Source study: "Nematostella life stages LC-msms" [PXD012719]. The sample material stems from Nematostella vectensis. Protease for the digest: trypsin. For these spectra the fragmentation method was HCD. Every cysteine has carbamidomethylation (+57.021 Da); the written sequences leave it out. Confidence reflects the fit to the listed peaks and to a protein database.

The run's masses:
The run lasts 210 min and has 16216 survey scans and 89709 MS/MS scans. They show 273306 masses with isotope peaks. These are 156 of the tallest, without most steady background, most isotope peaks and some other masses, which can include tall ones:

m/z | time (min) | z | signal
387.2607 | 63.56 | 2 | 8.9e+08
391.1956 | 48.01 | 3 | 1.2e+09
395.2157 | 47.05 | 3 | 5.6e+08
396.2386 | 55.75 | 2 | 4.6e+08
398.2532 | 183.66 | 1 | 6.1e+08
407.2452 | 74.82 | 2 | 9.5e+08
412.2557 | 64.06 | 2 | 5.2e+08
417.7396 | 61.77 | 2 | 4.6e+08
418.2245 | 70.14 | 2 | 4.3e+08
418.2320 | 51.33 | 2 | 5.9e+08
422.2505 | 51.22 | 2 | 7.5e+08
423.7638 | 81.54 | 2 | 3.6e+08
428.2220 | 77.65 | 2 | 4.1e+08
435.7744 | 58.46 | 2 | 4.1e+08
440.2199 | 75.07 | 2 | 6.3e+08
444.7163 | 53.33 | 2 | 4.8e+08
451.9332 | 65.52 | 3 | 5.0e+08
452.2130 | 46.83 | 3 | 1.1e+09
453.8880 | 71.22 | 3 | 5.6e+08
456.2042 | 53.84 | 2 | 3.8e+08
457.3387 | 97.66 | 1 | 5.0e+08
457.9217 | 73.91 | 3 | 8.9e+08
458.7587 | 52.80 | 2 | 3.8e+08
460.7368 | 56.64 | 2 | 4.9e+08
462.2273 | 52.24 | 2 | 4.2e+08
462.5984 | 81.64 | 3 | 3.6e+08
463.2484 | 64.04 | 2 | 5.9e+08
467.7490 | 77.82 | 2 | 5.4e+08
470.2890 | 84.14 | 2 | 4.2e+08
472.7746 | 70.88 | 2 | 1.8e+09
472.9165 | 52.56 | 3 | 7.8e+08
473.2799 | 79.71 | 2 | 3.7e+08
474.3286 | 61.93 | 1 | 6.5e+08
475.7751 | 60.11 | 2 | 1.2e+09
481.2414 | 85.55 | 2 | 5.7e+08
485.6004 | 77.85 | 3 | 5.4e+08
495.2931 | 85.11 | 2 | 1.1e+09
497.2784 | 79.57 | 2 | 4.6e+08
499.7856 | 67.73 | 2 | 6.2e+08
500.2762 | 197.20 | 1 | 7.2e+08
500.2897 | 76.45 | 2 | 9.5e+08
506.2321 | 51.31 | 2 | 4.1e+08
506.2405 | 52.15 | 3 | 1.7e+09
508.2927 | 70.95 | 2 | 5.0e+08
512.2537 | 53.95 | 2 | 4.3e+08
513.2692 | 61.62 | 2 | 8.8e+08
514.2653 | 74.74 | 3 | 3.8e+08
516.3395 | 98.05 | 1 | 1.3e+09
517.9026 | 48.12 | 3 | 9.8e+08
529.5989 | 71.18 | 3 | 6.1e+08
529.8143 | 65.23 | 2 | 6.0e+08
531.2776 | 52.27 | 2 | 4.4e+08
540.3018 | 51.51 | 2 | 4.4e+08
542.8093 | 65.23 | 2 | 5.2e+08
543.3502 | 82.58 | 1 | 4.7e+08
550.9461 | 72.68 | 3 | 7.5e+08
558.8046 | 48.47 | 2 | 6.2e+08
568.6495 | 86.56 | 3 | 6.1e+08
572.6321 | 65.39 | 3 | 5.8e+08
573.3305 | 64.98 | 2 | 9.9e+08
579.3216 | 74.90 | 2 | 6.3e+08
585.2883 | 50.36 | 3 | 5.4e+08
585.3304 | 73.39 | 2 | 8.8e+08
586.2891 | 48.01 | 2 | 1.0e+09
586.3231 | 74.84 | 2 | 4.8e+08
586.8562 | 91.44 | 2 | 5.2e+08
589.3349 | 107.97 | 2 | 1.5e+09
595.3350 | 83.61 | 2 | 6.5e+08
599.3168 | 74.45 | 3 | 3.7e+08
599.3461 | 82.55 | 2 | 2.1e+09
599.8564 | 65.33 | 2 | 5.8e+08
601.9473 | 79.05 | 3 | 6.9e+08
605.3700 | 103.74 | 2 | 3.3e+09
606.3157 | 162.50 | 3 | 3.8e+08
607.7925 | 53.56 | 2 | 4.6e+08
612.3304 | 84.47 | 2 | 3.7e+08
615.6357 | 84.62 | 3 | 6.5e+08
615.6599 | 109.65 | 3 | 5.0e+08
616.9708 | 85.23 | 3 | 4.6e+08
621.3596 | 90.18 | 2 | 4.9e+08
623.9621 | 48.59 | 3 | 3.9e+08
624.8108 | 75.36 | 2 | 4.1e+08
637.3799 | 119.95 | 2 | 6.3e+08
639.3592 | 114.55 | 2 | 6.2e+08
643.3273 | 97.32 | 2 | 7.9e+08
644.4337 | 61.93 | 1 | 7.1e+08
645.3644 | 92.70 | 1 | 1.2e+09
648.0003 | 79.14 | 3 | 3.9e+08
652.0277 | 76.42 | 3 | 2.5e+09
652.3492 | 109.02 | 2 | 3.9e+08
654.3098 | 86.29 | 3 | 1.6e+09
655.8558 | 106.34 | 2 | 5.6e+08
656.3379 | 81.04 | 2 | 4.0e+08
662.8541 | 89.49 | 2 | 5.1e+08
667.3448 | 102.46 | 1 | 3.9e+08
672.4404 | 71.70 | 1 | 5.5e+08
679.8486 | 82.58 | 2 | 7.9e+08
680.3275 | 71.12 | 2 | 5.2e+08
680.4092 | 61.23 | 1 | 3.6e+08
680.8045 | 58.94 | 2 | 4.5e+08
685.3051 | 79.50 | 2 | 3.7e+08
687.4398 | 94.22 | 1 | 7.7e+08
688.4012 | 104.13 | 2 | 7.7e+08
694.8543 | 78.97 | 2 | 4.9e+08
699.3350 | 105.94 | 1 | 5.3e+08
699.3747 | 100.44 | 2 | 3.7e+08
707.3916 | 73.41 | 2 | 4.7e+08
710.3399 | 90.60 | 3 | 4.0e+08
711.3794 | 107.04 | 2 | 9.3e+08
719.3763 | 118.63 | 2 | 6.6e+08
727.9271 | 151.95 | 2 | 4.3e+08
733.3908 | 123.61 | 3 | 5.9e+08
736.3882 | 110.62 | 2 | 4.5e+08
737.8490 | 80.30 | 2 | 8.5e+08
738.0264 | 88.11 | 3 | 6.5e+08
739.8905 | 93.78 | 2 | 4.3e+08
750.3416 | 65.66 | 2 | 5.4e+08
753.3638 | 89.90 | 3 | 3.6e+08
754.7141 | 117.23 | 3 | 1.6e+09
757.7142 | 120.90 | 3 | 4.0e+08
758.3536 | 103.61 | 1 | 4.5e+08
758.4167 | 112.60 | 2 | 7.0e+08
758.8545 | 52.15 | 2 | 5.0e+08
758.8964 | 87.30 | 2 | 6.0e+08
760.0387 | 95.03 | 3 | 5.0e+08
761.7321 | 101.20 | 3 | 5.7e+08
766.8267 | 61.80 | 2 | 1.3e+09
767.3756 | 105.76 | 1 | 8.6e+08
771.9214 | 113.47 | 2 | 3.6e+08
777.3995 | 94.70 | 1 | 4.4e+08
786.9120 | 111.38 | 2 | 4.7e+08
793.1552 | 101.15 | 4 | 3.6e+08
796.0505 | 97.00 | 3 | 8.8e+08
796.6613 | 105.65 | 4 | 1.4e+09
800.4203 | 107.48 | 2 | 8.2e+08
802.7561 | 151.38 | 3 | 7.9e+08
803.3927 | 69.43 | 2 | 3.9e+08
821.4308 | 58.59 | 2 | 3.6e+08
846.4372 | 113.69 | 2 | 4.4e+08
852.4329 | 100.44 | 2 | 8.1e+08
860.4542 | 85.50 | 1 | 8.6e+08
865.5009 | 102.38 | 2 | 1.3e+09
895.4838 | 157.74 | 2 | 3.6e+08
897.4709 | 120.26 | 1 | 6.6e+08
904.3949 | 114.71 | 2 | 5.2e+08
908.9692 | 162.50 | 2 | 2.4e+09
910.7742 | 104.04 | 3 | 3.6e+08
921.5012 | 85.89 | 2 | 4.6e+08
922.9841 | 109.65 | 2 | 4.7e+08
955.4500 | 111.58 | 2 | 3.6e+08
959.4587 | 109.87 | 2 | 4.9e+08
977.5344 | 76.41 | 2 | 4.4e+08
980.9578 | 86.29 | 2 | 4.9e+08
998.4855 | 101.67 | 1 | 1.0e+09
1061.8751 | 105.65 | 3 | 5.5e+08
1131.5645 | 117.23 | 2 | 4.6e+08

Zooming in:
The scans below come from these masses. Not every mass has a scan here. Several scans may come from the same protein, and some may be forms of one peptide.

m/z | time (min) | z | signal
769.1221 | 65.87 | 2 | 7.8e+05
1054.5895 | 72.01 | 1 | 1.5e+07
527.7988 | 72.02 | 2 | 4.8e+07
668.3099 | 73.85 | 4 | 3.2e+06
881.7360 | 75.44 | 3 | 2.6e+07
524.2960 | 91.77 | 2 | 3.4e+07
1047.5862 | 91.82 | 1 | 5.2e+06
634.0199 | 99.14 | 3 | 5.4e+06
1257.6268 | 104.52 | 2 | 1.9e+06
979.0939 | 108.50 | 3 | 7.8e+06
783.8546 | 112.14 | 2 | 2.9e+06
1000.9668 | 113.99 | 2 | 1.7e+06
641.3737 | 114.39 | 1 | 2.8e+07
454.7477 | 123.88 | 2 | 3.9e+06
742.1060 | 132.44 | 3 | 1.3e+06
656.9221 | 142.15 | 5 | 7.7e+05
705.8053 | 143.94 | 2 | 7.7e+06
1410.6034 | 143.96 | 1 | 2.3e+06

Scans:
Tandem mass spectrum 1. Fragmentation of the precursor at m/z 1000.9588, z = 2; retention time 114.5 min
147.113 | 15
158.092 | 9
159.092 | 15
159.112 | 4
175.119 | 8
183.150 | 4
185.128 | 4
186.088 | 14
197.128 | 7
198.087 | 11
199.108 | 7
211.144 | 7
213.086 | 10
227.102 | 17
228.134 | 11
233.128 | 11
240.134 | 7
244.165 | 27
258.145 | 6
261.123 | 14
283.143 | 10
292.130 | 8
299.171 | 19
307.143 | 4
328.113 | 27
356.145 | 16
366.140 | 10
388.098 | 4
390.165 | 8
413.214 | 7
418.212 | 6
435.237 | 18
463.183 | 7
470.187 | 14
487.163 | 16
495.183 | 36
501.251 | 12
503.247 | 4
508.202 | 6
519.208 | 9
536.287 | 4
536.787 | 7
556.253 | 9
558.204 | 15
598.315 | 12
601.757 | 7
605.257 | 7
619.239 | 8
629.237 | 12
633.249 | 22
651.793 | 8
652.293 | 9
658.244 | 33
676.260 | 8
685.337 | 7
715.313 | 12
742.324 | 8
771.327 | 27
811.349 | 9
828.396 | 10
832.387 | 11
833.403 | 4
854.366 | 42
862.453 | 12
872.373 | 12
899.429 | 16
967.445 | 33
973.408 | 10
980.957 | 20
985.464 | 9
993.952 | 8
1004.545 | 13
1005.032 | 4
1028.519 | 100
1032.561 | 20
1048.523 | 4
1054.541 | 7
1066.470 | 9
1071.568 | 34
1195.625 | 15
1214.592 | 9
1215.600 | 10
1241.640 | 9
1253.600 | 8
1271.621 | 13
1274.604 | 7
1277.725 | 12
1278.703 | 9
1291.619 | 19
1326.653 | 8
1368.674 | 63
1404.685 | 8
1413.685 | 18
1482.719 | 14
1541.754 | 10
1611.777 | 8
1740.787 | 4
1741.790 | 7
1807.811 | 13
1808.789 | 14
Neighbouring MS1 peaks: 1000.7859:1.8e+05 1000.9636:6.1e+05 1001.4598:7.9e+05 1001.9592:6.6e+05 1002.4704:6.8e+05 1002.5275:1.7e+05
Rank 1: YPEENPGWPVSFYPYR [99%]
Annotated peaks:
175.119 → y1 +R
435.237 → y3 +PY
832.387 → y6 +SFY
1028.519 → y8 +PV
1214.592 → y9 +W
1271.621 → y10 +G
1368.674 → y11 +P
1482.719 → y12 +N
1611.777 → y13 +E
1740.787 → y14 +E
261.123 → b2 +YP
390.165 → b3 +E
519.208 → b4 +E
633.249 → b5 +N
973.408 → b8 +PGW
158.092 → y1-NH3
418.212 → y3-NH3
1253.600 → y10-H2O
1808.789 → b15-H2O
233.128 → a2
605.257 → a5
356.145 → int. PEE
470.187 → int. PEEN
159.092 → immonium W
1215.600 → y9 13C
1741.790 → y14 13C

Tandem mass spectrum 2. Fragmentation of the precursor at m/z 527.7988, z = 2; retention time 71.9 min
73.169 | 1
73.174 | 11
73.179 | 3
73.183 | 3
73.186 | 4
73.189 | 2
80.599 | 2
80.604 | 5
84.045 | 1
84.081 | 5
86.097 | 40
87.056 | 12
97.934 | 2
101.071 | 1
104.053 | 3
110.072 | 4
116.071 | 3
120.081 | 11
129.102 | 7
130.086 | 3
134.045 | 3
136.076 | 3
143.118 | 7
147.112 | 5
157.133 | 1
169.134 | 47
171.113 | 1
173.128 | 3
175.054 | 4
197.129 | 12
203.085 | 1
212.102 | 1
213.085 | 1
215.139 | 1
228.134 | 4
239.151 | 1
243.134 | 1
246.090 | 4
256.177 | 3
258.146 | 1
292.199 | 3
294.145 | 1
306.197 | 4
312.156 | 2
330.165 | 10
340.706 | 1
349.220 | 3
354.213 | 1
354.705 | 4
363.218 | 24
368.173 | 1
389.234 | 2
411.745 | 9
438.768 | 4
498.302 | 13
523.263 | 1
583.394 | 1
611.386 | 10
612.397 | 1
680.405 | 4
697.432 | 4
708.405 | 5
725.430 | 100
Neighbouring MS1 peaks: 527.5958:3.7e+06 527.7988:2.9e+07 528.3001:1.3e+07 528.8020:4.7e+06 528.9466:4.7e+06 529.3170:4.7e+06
Rank 1: VRIEINPVD [98%]
Annotated peaks:
134.045 → y1 +D
330.165 → y3 +PV
256.177 → b2 +VR
498.302 → b4 +IE
611.386 → b5 +I
306.197 → b5++
725.430 → b6 +N
363.218 → b6++
411.745 → b7++ +P
312.156 → y3-H2O
239.151 → b2-NH3
708.405 → b6-NH3
354.213 → b6-H2O++
354.705 → b6-NH3++
583.394 → a5
697.432 → a6
169.134 → int. PV-CO
197.129 → int. PV
212.102 → int. NP
215.139 → int. IE-CO
228.134 → int. IN
243.134 → int. IE
84.045 → immonium E-H2O
86.097 → immonium L/I
87.056 → immonium N

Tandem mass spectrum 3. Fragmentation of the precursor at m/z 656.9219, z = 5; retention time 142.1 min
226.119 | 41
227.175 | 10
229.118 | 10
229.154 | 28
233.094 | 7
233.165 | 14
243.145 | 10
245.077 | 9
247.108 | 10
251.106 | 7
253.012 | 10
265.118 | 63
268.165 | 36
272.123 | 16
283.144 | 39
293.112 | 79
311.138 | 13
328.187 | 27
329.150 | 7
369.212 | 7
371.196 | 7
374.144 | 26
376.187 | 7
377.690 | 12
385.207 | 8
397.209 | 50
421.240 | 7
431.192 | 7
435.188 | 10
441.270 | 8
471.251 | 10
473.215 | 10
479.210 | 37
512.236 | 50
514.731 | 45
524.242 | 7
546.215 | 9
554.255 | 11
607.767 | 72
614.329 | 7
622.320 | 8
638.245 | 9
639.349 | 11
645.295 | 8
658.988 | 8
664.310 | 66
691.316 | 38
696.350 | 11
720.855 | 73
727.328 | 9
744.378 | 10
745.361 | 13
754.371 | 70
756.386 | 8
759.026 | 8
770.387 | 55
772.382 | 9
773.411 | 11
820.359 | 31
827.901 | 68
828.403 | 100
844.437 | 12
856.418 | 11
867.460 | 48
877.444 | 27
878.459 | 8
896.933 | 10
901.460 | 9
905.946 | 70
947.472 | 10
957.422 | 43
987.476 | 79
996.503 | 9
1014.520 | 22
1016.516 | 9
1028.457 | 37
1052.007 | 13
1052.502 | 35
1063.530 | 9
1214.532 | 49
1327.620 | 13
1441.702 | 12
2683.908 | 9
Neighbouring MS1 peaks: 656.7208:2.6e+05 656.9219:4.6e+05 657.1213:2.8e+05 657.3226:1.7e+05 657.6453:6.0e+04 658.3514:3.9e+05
Rank 1: NKPGLEDLFYEYGVDVLLWAHEHSYER as its M+1 isotope [99%]
Annotated peaks:
554.255 → y4
691.316 → y5 +H
820.359 → y6 +E
957.422 → y7 +H
479.210 → y7++
1028.457 → y8 +A
514.731 → y8++
1214.532 → y9 +W
607.767 → y9++
1327.620 → y10 +L
664.310 → y10++
720.855 → y11++ +L
770.387 → y12++ +V
827.901 → y13++ +D
877.444 → y14++ +V
905.946 → y15++ +G
987.476 → y16++ +Y
1052.007 → y17++ +E
243.145 → b2 +NK
639.349 → b6
754.371 → b7 +D
377.690 → b7++
867.460 → b8 +L
1014.520 → b9 +F
896.933 → y15-H2O++
226.119 → b2-NH3
622.320 → b6-NH3
996.503 → b9-H2O
645.295 → b11-NH3++
227.175 → int. LL
229.118 → int. DL
245.077 → int. ED
265.118 → int. YE-CO
268.165 → int. PGL
272.123 → int. GVD
283.144 → int. FY-CO
293.112 → int. YE
311.138 → int. FY
328.187 → int. DVL
376.187 → int. DLF
397.209 → int. PGLE
435.188 → int. YGVD
441.270 → int. DVLL
512.236 → int. PGLED
828.403 → y13++ 13C
1052.502 → y17++ 13C

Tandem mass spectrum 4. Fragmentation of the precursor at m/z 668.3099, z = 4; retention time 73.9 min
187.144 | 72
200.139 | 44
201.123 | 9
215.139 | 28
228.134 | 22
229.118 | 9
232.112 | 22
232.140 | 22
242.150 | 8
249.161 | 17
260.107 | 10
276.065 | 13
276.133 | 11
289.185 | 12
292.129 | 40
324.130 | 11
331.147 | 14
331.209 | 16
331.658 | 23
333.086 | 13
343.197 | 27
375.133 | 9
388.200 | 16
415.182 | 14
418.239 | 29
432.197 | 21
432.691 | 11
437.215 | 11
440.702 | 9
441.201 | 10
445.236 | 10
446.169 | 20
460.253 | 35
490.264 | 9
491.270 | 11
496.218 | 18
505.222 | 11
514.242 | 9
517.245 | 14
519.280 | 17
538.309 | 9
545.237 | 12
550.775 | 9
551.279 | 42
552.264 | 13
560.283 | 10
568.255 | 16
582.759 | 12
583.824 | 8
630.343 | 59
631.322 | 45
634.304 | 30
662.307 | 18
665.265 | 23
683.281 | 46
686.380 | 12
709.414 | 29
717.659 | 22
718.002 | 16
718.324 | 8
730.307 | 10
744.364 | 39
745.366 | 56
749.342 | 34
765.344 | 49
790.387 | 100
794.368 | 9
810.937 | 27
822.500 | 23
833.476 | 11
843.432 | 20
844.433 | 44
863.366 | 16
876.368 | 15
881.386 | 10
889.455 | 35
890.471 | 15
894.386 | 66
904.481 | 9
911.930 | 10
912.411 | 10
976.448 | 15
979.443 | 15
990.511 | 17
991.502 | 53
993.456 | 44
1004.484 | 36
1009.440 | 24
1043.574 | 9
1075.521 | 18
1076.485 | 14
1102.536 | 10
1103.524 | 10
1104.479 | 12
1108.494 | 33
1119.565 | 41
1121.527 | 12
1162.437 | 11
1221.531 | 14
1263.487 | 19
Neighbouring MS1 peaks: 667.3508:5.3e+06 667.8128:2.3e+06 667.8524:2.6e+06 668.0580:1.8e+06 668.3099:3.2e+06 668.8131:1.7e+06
Rank 1: GAYINPCAPVHIITGSAGCSEDHDK as its M+1 isotope [50%]
Annotated peaks:
730.307 → y6
1162.437 → y11
1263.487 → y12 +T
911.930 → y17++
717.659 → y20+++ +PCA
292.129 → b3 +GAY
496.218 → y4-H2O

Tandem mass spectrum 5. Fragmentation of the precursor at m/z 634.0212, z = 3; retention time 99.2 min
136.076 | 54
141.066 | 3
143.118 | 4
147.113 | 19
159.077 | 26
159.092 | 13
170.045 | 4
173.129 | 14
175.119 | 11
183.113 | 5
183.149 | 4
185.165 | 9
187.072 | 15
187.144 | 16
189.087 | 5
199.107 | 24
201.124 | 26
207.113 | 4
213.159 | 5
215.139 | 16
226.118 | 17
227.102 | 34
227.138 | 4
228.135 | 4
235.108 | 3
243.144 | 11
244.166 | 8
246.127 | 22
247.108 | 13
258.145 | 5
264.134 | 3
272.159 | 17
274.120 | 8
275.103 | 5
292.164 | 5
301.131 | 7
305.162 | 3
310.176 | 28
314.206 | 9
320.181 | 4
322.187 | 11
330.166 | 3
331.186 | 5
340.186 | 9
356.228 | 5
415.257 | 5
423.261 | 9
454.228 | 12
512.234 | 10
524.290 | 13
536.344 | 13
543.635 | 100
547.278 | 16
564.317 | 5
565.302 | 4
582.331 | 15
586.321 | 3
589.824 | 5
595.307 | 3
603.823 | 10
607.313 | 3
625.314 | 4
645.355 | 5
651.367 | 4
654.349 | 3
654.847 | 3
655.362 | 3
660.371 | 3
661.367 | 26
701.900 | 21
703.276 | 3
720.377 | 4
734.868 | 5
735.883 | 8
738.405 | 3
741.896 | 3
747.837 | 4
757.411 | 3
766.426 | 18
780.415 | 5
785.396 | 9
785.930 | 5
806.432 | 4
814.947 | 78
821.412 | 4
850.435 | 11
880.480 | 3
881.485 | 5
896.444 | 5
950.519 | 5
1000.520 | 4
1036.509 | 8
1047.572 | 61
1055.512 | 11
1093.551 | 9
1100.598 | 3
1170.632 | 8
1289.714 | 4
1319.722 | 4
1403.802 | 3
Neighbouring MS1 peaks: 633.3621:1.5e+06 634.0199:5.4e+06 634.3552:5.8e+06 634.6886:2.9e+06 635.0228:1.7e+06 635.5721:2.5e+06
Rank 1: TGIPELNKPGLEDILYK [99%]
Annotated peaks:
147.113 → y1 +K
310.176 → y2 +Y
423.261 → y3 +L
536.344 → y4 +I
651.367 → y5 +D
780.415 → y6 +E
1047.572 → y9 +PGL
524.290 → y9++
1289.714 → y11 +NK
645.355 → y11++
701.900 → y12++ +L
766.426 → y13++ +E
814.947 → y14++ +P
543.635 → y14+++
159.077 → b2 +TG
272.159 → b3 +I
950.519 → b9
292.164 → y2-H2O
757.411 → y13-H2O++
806.432 → y14-NH3++
141.066 → b2-H2O
244.166 → a3
340.186 → int. IPE
356.228 → int. LNK
454.228 → int. PELN
512.234 → int. PGLED
136.076 → immonium Y

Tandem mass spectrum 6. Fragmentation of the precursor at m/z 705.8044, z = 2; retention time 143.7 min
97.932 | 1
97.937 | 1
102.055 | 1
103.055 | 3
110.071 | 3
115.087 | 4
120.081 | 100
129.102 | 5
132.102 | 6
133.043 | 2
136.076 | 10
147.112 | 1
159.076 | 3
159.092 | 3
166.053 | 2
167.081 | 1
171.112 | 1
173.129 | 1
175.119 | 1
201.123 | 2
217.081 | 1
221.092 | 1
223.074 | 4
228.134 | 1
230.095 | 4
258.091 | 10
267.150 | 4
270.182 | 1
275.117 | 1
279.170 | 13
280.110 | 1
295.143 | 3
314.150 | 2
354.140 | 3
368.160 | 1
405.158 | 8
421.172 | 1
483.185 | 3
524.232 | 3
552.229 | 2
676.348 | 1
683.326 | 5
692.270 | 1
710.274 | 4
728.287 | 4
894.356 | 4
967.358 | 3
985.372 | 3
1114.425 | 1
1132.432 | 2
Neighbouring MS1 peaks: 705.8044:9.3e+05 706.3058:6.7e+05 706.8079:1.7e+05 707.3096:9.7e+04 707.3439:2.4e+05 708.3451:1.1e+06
Rank 1: YGFDTGSPCFFL [99%]
Annotated peaks:
132.102 → y1 +L
279.170 → y2 +F
683.326 → y5 +PCF
221.092 → b2 +YG
368.160 → b3 +F
483.185 → b4 +D
728.287 → b7 +TGS
985.372 → b9 +PC
1132.432 → b10 +F
710.274 → b7-H2O
967.358 → b9-H2O
1114.425 → b10-H2O
159.076 → int. TG
217.081 → int. DT
230.095 → int. PC-CO
258.091 → int. PC
267.150 → int. FF-CO
295.143 → int. FF
405.158 → int. PCF
421.172 → int. GFDT
552.229 → int. PCFF
120.081 → immonium F
133.043 → immonium C(cam)
136.076 → immonium Y

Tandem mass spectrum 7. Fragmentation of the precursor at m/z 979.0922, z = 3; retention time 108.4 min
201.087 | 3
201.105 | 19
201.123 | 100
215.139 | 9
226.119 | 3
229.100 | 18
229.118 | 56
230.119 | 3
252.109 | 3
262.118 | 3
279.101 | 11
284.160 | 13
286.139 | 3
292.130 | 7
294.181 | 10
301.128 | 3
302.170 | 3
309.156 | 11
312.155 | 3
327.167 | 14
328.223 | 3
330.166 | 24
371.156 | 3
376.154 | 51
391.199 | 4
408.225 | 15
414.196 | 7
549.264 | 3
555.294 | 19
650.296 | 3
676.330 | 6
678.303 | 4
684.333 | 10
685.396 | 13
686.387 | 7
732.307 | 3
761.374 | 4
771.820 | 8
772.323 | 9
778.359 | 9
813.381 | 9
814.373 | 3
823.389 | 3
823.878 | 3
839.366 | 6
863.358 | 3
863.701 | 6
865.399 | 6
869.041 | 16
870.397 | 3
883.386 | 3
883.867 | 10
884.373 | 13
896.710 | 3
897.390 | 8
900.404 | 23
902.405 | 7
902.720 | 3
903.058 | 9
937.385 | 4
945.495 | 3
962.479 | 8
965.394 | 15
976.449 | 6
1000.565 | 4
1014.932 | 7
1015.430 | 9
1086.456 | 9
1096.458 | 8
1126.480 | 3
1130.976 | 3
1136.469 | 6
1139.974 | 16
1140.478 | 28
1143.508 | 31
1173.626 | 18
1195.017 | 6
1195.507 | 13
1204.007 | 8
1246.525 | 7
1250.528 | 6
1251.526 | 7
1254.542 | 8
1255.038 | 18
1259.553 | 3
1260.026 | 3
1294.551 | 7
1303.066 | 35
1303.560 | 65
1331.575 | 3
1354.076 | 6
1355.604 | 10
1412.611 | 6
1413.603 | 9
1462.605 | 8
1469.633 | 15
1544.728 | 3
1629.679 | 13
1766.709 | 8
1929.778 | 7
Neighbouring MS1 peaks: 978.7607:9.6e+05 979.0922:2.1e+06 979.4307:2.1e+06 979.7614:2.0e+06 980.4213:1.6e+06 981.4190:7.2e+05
Rank 1: DLTPTQSYVYHCGGPDGWSEEFNFK as its M+1 isotope [90%]; else DLTPTQ[+0.9840]SYVYHCGGPDGWSEEFNFK [5%]
Annotated peaks (top candidate):
294.181 → y2 +FK
408.225 → y3 +N
555.294 → y4 +F
684.333 → y5 +E
813.381 → y6 +E
900.404 → y7 +S
1143.508 → y9 +GW
1355.604 → y11 +PD
678.303 → y11++
1412.611 → y12 +G
1469.633 → y13 +G
1629.679 → y14 +C
1766.709 → y15 +H
883.867 → y15++
1929.778 → y16 +Y
965.394 → y16++
1014.932 → y17++ +V
1096.458 → y18++ +Y
1139.974 → y19++ +S
1204.007 → y20++ +Q
1254.542 → y21++ +T
1303.066 → y22++ +P
869.041 → y22+++
902.720 → y23+++ +T
229.118 → b2 +DL
330.166 → b3 +T
391.199 → y3-NH3
883.386 → y7-NH3
1126.480 → y9-NH3
1130.976 → y19-H2O++
1195.017 → y20-H2O++
1195.507 → y20-NH3++
1294.551 → y22-NH3++
312.155 → b3-H2O
1255.038 → b22-H2O++
201.123 → a2
302.170 → a3
215.139 → int. LT
262.118 → int. FN
301.128 → int. YH
309.156 → int. PTQ-H2O
327.167 → int. PTQ
414.196 → int. PTQS
676.330 → int. PTQSYV
230.119 → b2 13C
884.373 → y15++ 13C
903.058 → y23+++ 13C
1015.430 → y17++ 13C
1140.478 → y19++ 13C
1303.560 → y22++ 13C
1413.603 → y12 13C

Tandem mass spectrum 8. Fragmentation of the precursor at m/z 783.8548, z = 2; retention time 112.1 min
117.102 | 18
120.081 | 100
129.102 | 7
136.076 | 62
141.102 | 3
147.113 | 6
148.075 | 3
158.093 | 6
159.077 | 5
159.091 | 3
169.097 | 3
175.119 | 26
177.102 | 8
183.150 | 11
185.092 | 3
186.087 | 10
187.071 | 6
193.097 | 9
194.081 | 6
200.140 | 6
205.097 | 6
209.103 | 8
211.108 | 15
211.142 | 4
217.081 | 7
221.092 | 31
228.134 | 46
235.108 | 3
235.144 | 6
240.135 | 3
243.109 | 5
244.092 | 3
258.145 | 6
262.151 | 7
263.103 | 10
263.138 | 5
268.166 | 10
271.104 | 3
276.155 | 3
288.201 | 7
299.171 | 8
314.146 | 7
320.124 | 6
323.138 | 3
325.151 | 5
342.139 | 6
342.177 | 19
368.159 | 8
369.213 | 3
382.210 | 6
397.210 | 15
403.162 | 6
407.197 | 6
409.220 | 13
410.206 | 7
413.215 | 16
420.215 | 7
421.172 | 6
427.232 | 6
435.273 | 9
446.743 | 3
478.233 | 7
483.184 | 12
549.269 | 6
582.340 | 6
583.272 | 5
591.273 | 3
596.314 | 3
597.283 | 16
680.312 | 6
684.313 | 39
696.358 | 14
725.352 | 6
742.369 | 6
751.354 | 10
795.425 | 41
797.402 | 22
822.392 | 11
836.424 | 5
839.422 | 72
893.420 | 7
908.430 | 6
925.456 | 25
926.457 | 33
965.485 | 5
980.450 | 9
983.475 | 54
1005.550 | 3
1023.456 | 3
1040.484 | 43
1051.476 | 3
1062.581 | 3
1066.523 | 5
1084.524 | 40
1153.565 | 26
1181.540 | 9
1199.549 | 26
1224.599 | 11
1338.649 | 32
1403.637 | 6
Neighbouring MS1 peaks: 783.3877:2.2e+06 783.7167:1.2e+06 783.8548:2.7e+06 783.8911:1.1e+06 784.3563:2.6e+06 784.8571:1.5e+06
Relative to scan 6, this peptide measures about 156.10 Da heavier. Recurring here: that scan's b2, b3 and b4. Shifted by that mass: that scan's y1 to 288.201 (y2 here), y2 to 435.273 (y3 here), y5 to 839.422 (y6 here).
Rank 1: YGFDTGSPCFFLR [99%]
Annotated peaks:
175.119 → y1 +R
288.201 → y2 +L
435.273 → y3 +F
582.340 → y4 +F
742.369 → y5 +C
839.422 → y6 +P
420.215 → y6++
926.457 → y7 +S
983.475 → y8 +G
1084.524 → y9 +T
1199.549 → y10 +D
1403.637 → y12 +GF
221.092 → b2 +YG
368.159 → b3 +F
483.184 → b4 +D
158.093 → y1-NH3
822.392 → y6-NH3
1181.540 → y10-H2O
591.273 → y10-H2O++
193.097 → a2
159.077 → int. TG
177.102 → int. GF-CO
185.092 → int. SP
205.097 → int. GF
217.081 → int. DT
235.108 → int. FD-CO
263.103 → int. FD
320.124 → int. GFD
421.172 → int. GFDT
120.081 → immonium F
136.076 → immonium Y

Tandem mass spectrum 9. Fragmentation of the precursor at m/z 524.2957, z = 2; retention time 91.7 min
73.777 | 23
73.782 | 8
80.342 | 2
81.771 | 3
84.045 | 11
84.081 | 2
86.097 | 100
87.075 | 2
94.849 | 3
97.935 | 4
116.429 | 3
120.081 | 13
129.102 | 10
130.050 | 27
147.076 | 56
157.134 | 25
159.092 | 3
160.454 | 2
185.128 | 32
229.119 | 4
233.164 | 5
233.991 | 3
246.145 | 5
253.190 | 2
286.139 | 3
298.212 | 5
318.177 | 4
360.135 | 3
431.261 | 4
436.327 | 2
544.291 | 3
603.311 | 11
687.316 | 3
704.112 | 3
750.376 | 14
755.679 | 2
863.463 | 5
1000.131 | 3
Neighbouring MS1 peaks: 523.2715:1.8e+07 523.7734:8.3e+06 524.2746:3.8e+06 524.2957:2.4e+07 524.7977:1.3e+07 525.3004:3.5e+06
Rank 1: LAIFGDLGNK [99%]
Annotated peaks:
318.177 → y3 +GNK
431.261 → y4 +L
603.311 → y6 +GD
750.376 → y7 +F
863.463 → y8 +I
185.128 → b2 +LA
298.212 → b3 +I
129.102 → y1-H2O
157.134 → a2
229.119 → int. DL
286.139 → int. GDL
84.081 → immonium K-NH3
86.097 → immonium L/I
120.081 → immonium F

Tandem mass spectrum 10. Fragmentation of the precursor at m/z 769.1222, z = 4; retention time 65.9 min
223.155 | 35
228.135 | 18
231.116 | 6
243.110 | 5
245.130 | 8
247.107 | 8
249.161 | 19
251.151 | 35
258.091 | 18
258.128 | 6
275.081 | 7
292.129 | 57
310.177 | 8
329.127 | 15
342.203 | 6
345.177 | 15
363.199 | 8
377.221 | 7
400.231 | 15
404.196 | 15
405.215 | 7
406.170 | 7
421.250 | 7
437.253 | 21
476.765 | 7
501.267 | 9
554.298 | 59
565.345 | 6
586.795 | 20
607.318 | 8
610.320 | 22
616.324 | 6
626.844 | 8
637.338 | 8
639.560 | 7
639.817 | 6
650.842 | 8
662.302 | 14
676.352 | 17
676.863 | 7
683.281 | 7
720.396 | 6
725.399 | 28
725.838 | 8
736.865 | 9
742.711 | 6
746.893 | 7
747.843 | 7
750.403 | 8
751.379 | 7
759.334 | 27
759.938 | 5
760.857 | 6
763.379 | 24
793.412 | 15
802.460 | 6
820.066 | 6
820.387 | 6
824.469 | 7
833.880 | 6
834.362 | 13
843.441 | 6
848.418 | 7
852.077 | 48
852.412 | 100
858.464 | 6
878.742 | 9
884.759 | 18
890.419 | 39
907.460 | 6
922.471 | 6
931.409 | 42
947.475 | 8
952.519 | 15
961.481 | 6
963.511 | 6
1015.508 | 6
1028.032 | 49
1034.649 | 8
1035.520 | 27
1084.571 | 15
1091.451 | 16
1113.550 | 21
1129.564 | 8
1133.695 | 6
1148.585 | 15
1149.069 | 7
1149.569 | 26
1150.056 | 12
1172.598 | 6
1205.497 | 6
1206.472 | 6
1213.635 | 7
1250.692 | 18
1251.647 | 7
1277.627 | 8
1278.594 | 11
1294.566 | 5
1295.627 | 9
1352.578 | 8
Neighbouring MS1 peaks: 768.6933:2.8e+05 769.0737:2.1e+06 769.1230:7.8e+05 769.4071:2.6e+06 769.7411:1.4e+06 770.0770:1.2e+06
Rank 1: GAYINPCAPVHIITGSAGCSEDHDKFKK as its M+1 isotope [75%]
Annotated peaks:
802.460 → y6
833.880 → y15++
890.419 → y16++ +I
1015.508 → y18++ +HI
1113.550 → y20++ +PV
742.711 → y20+++
1149.069 → y21++ +A
1277.627 → y23++ +PC
852.077 → y23+++
292.129 → b3 +GAY
405.215 → b4 +I
377.221 → a4
852.412 → y23+++ 13C
1149.569 → y21++ 13C

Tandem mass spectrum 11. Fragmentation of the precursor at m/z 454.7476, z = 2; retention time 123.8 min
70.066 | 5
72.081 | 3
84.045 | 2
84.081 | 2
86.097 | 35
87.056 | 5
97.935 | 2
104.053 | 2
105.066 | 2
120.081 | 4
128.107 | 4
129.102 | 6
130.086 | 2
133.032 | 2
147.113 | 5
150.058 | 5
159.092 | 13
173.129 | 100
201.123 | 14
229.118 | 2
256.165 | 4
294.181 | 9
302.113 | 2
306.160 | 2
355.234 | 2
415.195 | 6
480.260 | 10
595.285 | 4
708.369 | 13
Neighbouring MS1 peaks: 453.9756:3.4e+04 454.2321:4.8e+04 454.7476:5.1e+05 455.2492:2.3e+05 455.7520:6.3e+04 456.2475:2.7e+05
Rank 1: SILDWFK [99%]
Annotated peaks:
147.113 → y1 +K
294.181 → y2 +F
480.260 → y3 +W
595.285 → y4 +D
708.369 → y5 +L
201.123 → b2 +SI
129.102 → y1-H2O
130.086 → y1-NH3
173.129 → a2
229.118 → int. LD
302.113 → int. DW
415.195 → int. LDW
84.081 → immonium K-NH3
86.097 → immonium L/I
120.081 → immonium F
159.092 → immonium W

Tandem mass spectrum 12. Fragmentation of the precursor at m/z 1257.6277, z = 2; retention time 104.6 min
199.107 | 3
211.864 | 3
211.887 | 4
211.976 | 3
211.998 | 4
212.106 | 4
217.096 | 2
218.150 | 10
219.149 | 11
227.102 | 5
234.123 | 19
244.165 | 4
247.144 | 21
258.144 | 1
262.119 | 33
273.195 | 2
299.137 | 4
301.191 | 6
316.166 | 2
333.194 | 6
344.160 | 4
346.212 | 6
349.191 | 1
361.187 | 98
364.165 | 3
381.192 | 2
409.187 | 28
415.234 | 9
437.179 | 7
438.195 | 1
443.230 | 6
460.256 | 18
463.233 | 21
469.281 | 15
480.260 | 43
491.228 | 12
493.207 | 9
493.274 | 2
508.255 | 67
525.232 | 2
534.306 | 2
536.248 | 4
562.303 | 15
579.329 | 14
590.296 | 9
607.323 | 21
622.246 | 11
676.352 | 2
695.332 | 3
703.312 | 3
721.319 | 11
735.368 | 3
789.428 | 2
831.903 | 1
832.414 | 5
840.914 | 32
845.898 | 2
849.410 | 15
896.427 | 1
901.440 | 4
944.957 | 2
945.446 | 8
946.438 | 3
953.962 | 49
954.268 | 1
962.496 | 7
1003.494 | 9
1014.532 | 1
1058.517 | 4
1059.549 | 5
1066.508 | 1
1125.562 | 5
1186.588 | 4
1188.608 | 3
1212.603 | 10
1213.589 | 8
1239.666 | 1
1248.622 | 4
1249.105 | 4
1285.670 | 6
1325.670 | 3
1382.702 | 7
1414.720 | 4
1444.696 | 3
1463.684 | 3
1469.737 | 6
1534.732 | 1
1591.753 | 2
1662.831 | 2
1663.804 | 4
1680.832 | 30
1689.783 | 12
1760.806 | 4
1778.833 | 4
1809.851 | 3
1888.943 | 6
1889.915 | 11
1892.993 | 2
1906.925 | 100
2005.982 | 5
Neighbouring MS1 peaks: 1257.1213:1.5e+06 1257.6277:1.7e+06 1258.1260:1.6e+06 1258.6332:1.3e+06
Rank 1: VFNFVPEPNSGLSYIKVECDAK as its M+1 isotope [99%]
Annotated peaks:
218.150 → y2 +AK
493.207 → y4 +CD
622.246 → y5 +E
721.319 → y6 +V
849.410 → y7 +K
962.496 → y8 +I
1125.562 → y9 +Y
1212.603 → y10 +S
1325.670 → y11 +L
1382.702 → y12 +G
1469.737 → y13 +S
735.368 → y13++
1680.832 → y15 +PN
840.914 → y15++
1809.851 → y16 +E
1906.925 → y17 +P
953.962 → y17++
2005.982 → y18 +V
1003.494 → y18++
247.144 → b2 +VF
361.187 → b3 +N
508.255 → b4 +F
607.323 → b5 +V
703.312 → y6-H2O
1662.831 → y15-H2O
1663.804 → y15-NH3
831.903 → y15-H2O++
832.414 → y15-NH3++
896.427 → y16-H2O++
1889.915 → y17-NH3
944.957 → y17-H2O++
945.446 → y17-NH3++
344.160 → b3-NH3
491.228 → b4-NH3
590.296 → b5-NH3
1534.732 → b14-NH3
219.149 → a2
333.194 → a3
480.260 → a4
579.329 → a5
1248.622 → precursor-NH3++
199.107 → int. PE-CO
227.102 → int. PE
234.123 → int. FN-CO
258.144 → int. SGL
262.119 → int. FN
299.137 → int. PNS
409.187 → int. FNF
438.195 → int. PEPN
525.232 → int. PEPNS

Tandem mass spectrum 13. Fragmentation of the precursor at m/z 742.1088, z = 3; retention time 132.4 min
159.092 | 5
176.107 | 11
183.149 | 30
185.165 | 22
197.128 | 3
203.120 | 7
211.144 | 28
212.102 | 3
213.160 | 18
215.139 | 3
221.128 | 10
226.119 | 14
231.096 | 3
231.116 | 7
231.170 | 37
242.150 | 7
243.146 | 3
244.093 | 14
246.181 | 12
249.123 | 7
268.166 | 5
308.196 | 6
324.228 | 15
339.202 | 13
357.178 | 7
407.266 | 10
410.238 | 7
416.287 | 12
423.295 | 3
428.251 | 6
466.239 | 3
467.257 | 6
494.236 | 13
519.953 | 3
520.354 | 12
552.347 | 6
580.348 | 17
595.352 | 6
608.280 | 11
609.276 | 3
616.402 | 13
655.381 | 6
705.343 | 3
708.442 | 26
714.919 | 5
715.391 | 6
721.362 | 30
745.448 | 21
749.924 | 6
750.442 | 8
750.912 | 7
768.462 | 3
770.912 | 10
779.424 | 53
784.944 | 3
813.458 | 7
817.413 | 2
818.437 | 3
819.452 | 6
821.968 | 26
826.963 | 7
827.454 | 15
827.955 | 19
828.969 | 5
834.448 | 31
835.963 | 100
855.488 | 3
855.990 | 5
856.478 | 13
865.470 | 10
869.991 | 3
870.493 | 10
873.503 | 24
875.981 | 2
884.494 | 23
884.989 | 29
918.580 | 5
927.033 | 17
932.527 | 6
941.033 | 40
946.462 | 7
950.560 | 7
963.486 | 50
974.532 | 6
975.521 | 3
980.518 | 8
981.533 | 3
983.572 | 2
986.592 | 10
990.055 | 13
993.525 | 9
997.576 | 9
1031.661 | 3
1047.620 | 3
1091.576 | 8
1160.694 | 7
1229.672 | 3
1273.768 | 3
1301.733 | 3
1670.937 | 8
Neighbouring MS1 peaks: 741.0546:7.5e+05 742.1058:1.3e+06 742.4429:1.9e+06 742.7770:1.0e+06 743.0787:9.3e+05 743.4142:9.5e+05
Rank 1: NELHNLLEKPQLAGIPILVL [99%]
Annotated peaks:
231.170 → y2 +VL
244.093 → b2 +NE
357.178 → b3 +L
494.236 → b4 +H
608.280 → b5 +N
721.362 → b6 +L
834.448 → b7 +L
963.486 → b8 +E
1091.576 → b9 +K
715.391 → b12++ +PQL
750.912 → b13++ +A
779.424 → b14++ +G
1670.937 → b15 +I
835.963 → b15++
884.494 → b16++ +P
941.033 → b17++ +I
997.576 → b18++ +L
213.160 → y2-H2O
817.413 → b7-NH3
946.462 → b8-NH3
770.912 → b14-NH3++
826.963 → b15-H2O++
827.454 → b15-NH3++
875.981 → b16-NH3++
932.527 → b17-NH3++
466.239 → a4
183.149 → int. IP-CO
211.144 → int. IP
226.119 → int. PQ
242.150 → int. QL
268.166 → int. GIP
324.228 → int. IPI
339.202 → int. PQL
410.238 → int. PQLA
423.295 → int. PILV
580.348 → int. PQLAGI
827.955 → b15-NH3++ 13C
884.989 → b16++ 13C

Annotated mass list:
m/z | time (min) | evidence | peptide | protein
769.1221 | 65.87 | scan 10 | GAYINPCAPVHIITGSAGCSEDHDKFKK as its M+1 isotope (uncertain) | Purple acid phosphatase (A7S4Y2), if the peptide is right
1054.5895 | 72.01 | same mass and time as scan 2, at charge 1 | VRIEINPVD | Sodium/potassium-transporting ATPase subunit beta (A7SVE8)
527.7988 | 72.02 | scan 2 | VRIEINPVD | Sodium/potassium-transporting ATPase subunit beta (A7SVE8)
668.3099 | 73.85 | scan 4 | GAYINPCAPVHIITGSAGCSEDHDK as its M+1 isotope (uncertain) | Purple acid phosphatase (A7S4Y2), if the peptide is right
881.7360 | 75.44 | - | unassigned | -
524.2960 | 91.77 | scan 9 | LAIFGDLGNK | Purple acid phosphatase (A7S4Y2)
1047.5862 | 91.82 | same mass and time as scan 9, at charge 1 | LAIFGDLGNK | Purple acid phosphatase (A7S4Y2)
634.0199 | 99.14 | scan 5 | TGIPELNKPGLEDILYK | a variant or close relative of Purple acid phosphatase (A7S4Y2)
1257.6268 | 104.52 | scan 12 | VFNFVPEPNSGLSYIKVECDAK as its M+1 isotope | Sodium/potassium-transporting ATPase subunit beta (A7SVE8)
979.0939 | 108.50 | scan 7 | DLTPTQSYVYHCGGPDGWSEEFNFK as its M+1 isotope | Purple acid phosphatase (A7S4Y2)
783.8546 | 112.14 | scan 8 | YGFDTGSPCFFLR | Sodium/potassium-transporting ATPase subunit beta (A7SVE8)
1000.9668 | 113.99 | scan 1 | YPEENPGWPVSFYPYR | Sodium/potassium-transporting ATPase subunit beta (A7SVE8)
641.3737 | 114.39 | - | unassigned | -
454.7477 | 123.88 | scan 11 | SILDWFK | ADP-ribosylation factor-like protein 8B (A7RT65)
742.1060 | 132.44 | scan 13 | NELHNLLEKPQLAGIPILVL | ADP-ribosylation factor-like protein 8B (A7RT65)
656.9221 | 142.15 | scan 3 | NKPGLEDLFYEYGVDVLLWAHEHSYER as its M+1 isotope | Purple acid phosphatase (A7S4Y2)
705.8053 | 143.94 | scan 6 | YGFDTGSPCFFL | Sodium/potassium-transporting ATPase subunit beta (A7SVE8)
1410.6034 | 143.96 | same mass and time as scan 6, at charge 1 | YGFDTGSPCFFL | Sodium/potassium-transporting ATPase subunit beta (A7SVE8)

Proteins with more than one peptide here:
- Scans 1, 2, 6, 8 and 12: 5 peptides of Sodium/potassium-transporting ATPase subunit beta (NEMVEDRAFT_v1g237547, A7SVE8). These scans cover residues 176-188, 192-213, 224-239 and 286-294 of its 294 residues.
- Scans 3, 5, 7 and 9: 4 peptides of Purple acid phosphatase (NEMVEDRAFT_v1g185711, A7S4Y2) or of its close relatives. Scans 4 and 10 may belong here too.
- Scans 11 and 13: 2 peptides of ADP-ribosylation factor-like protein 8B (NEMVEDRAFT_v1g236613, A7RT65). These scans cover residues 7-13 and 109-128 of its 185 residues.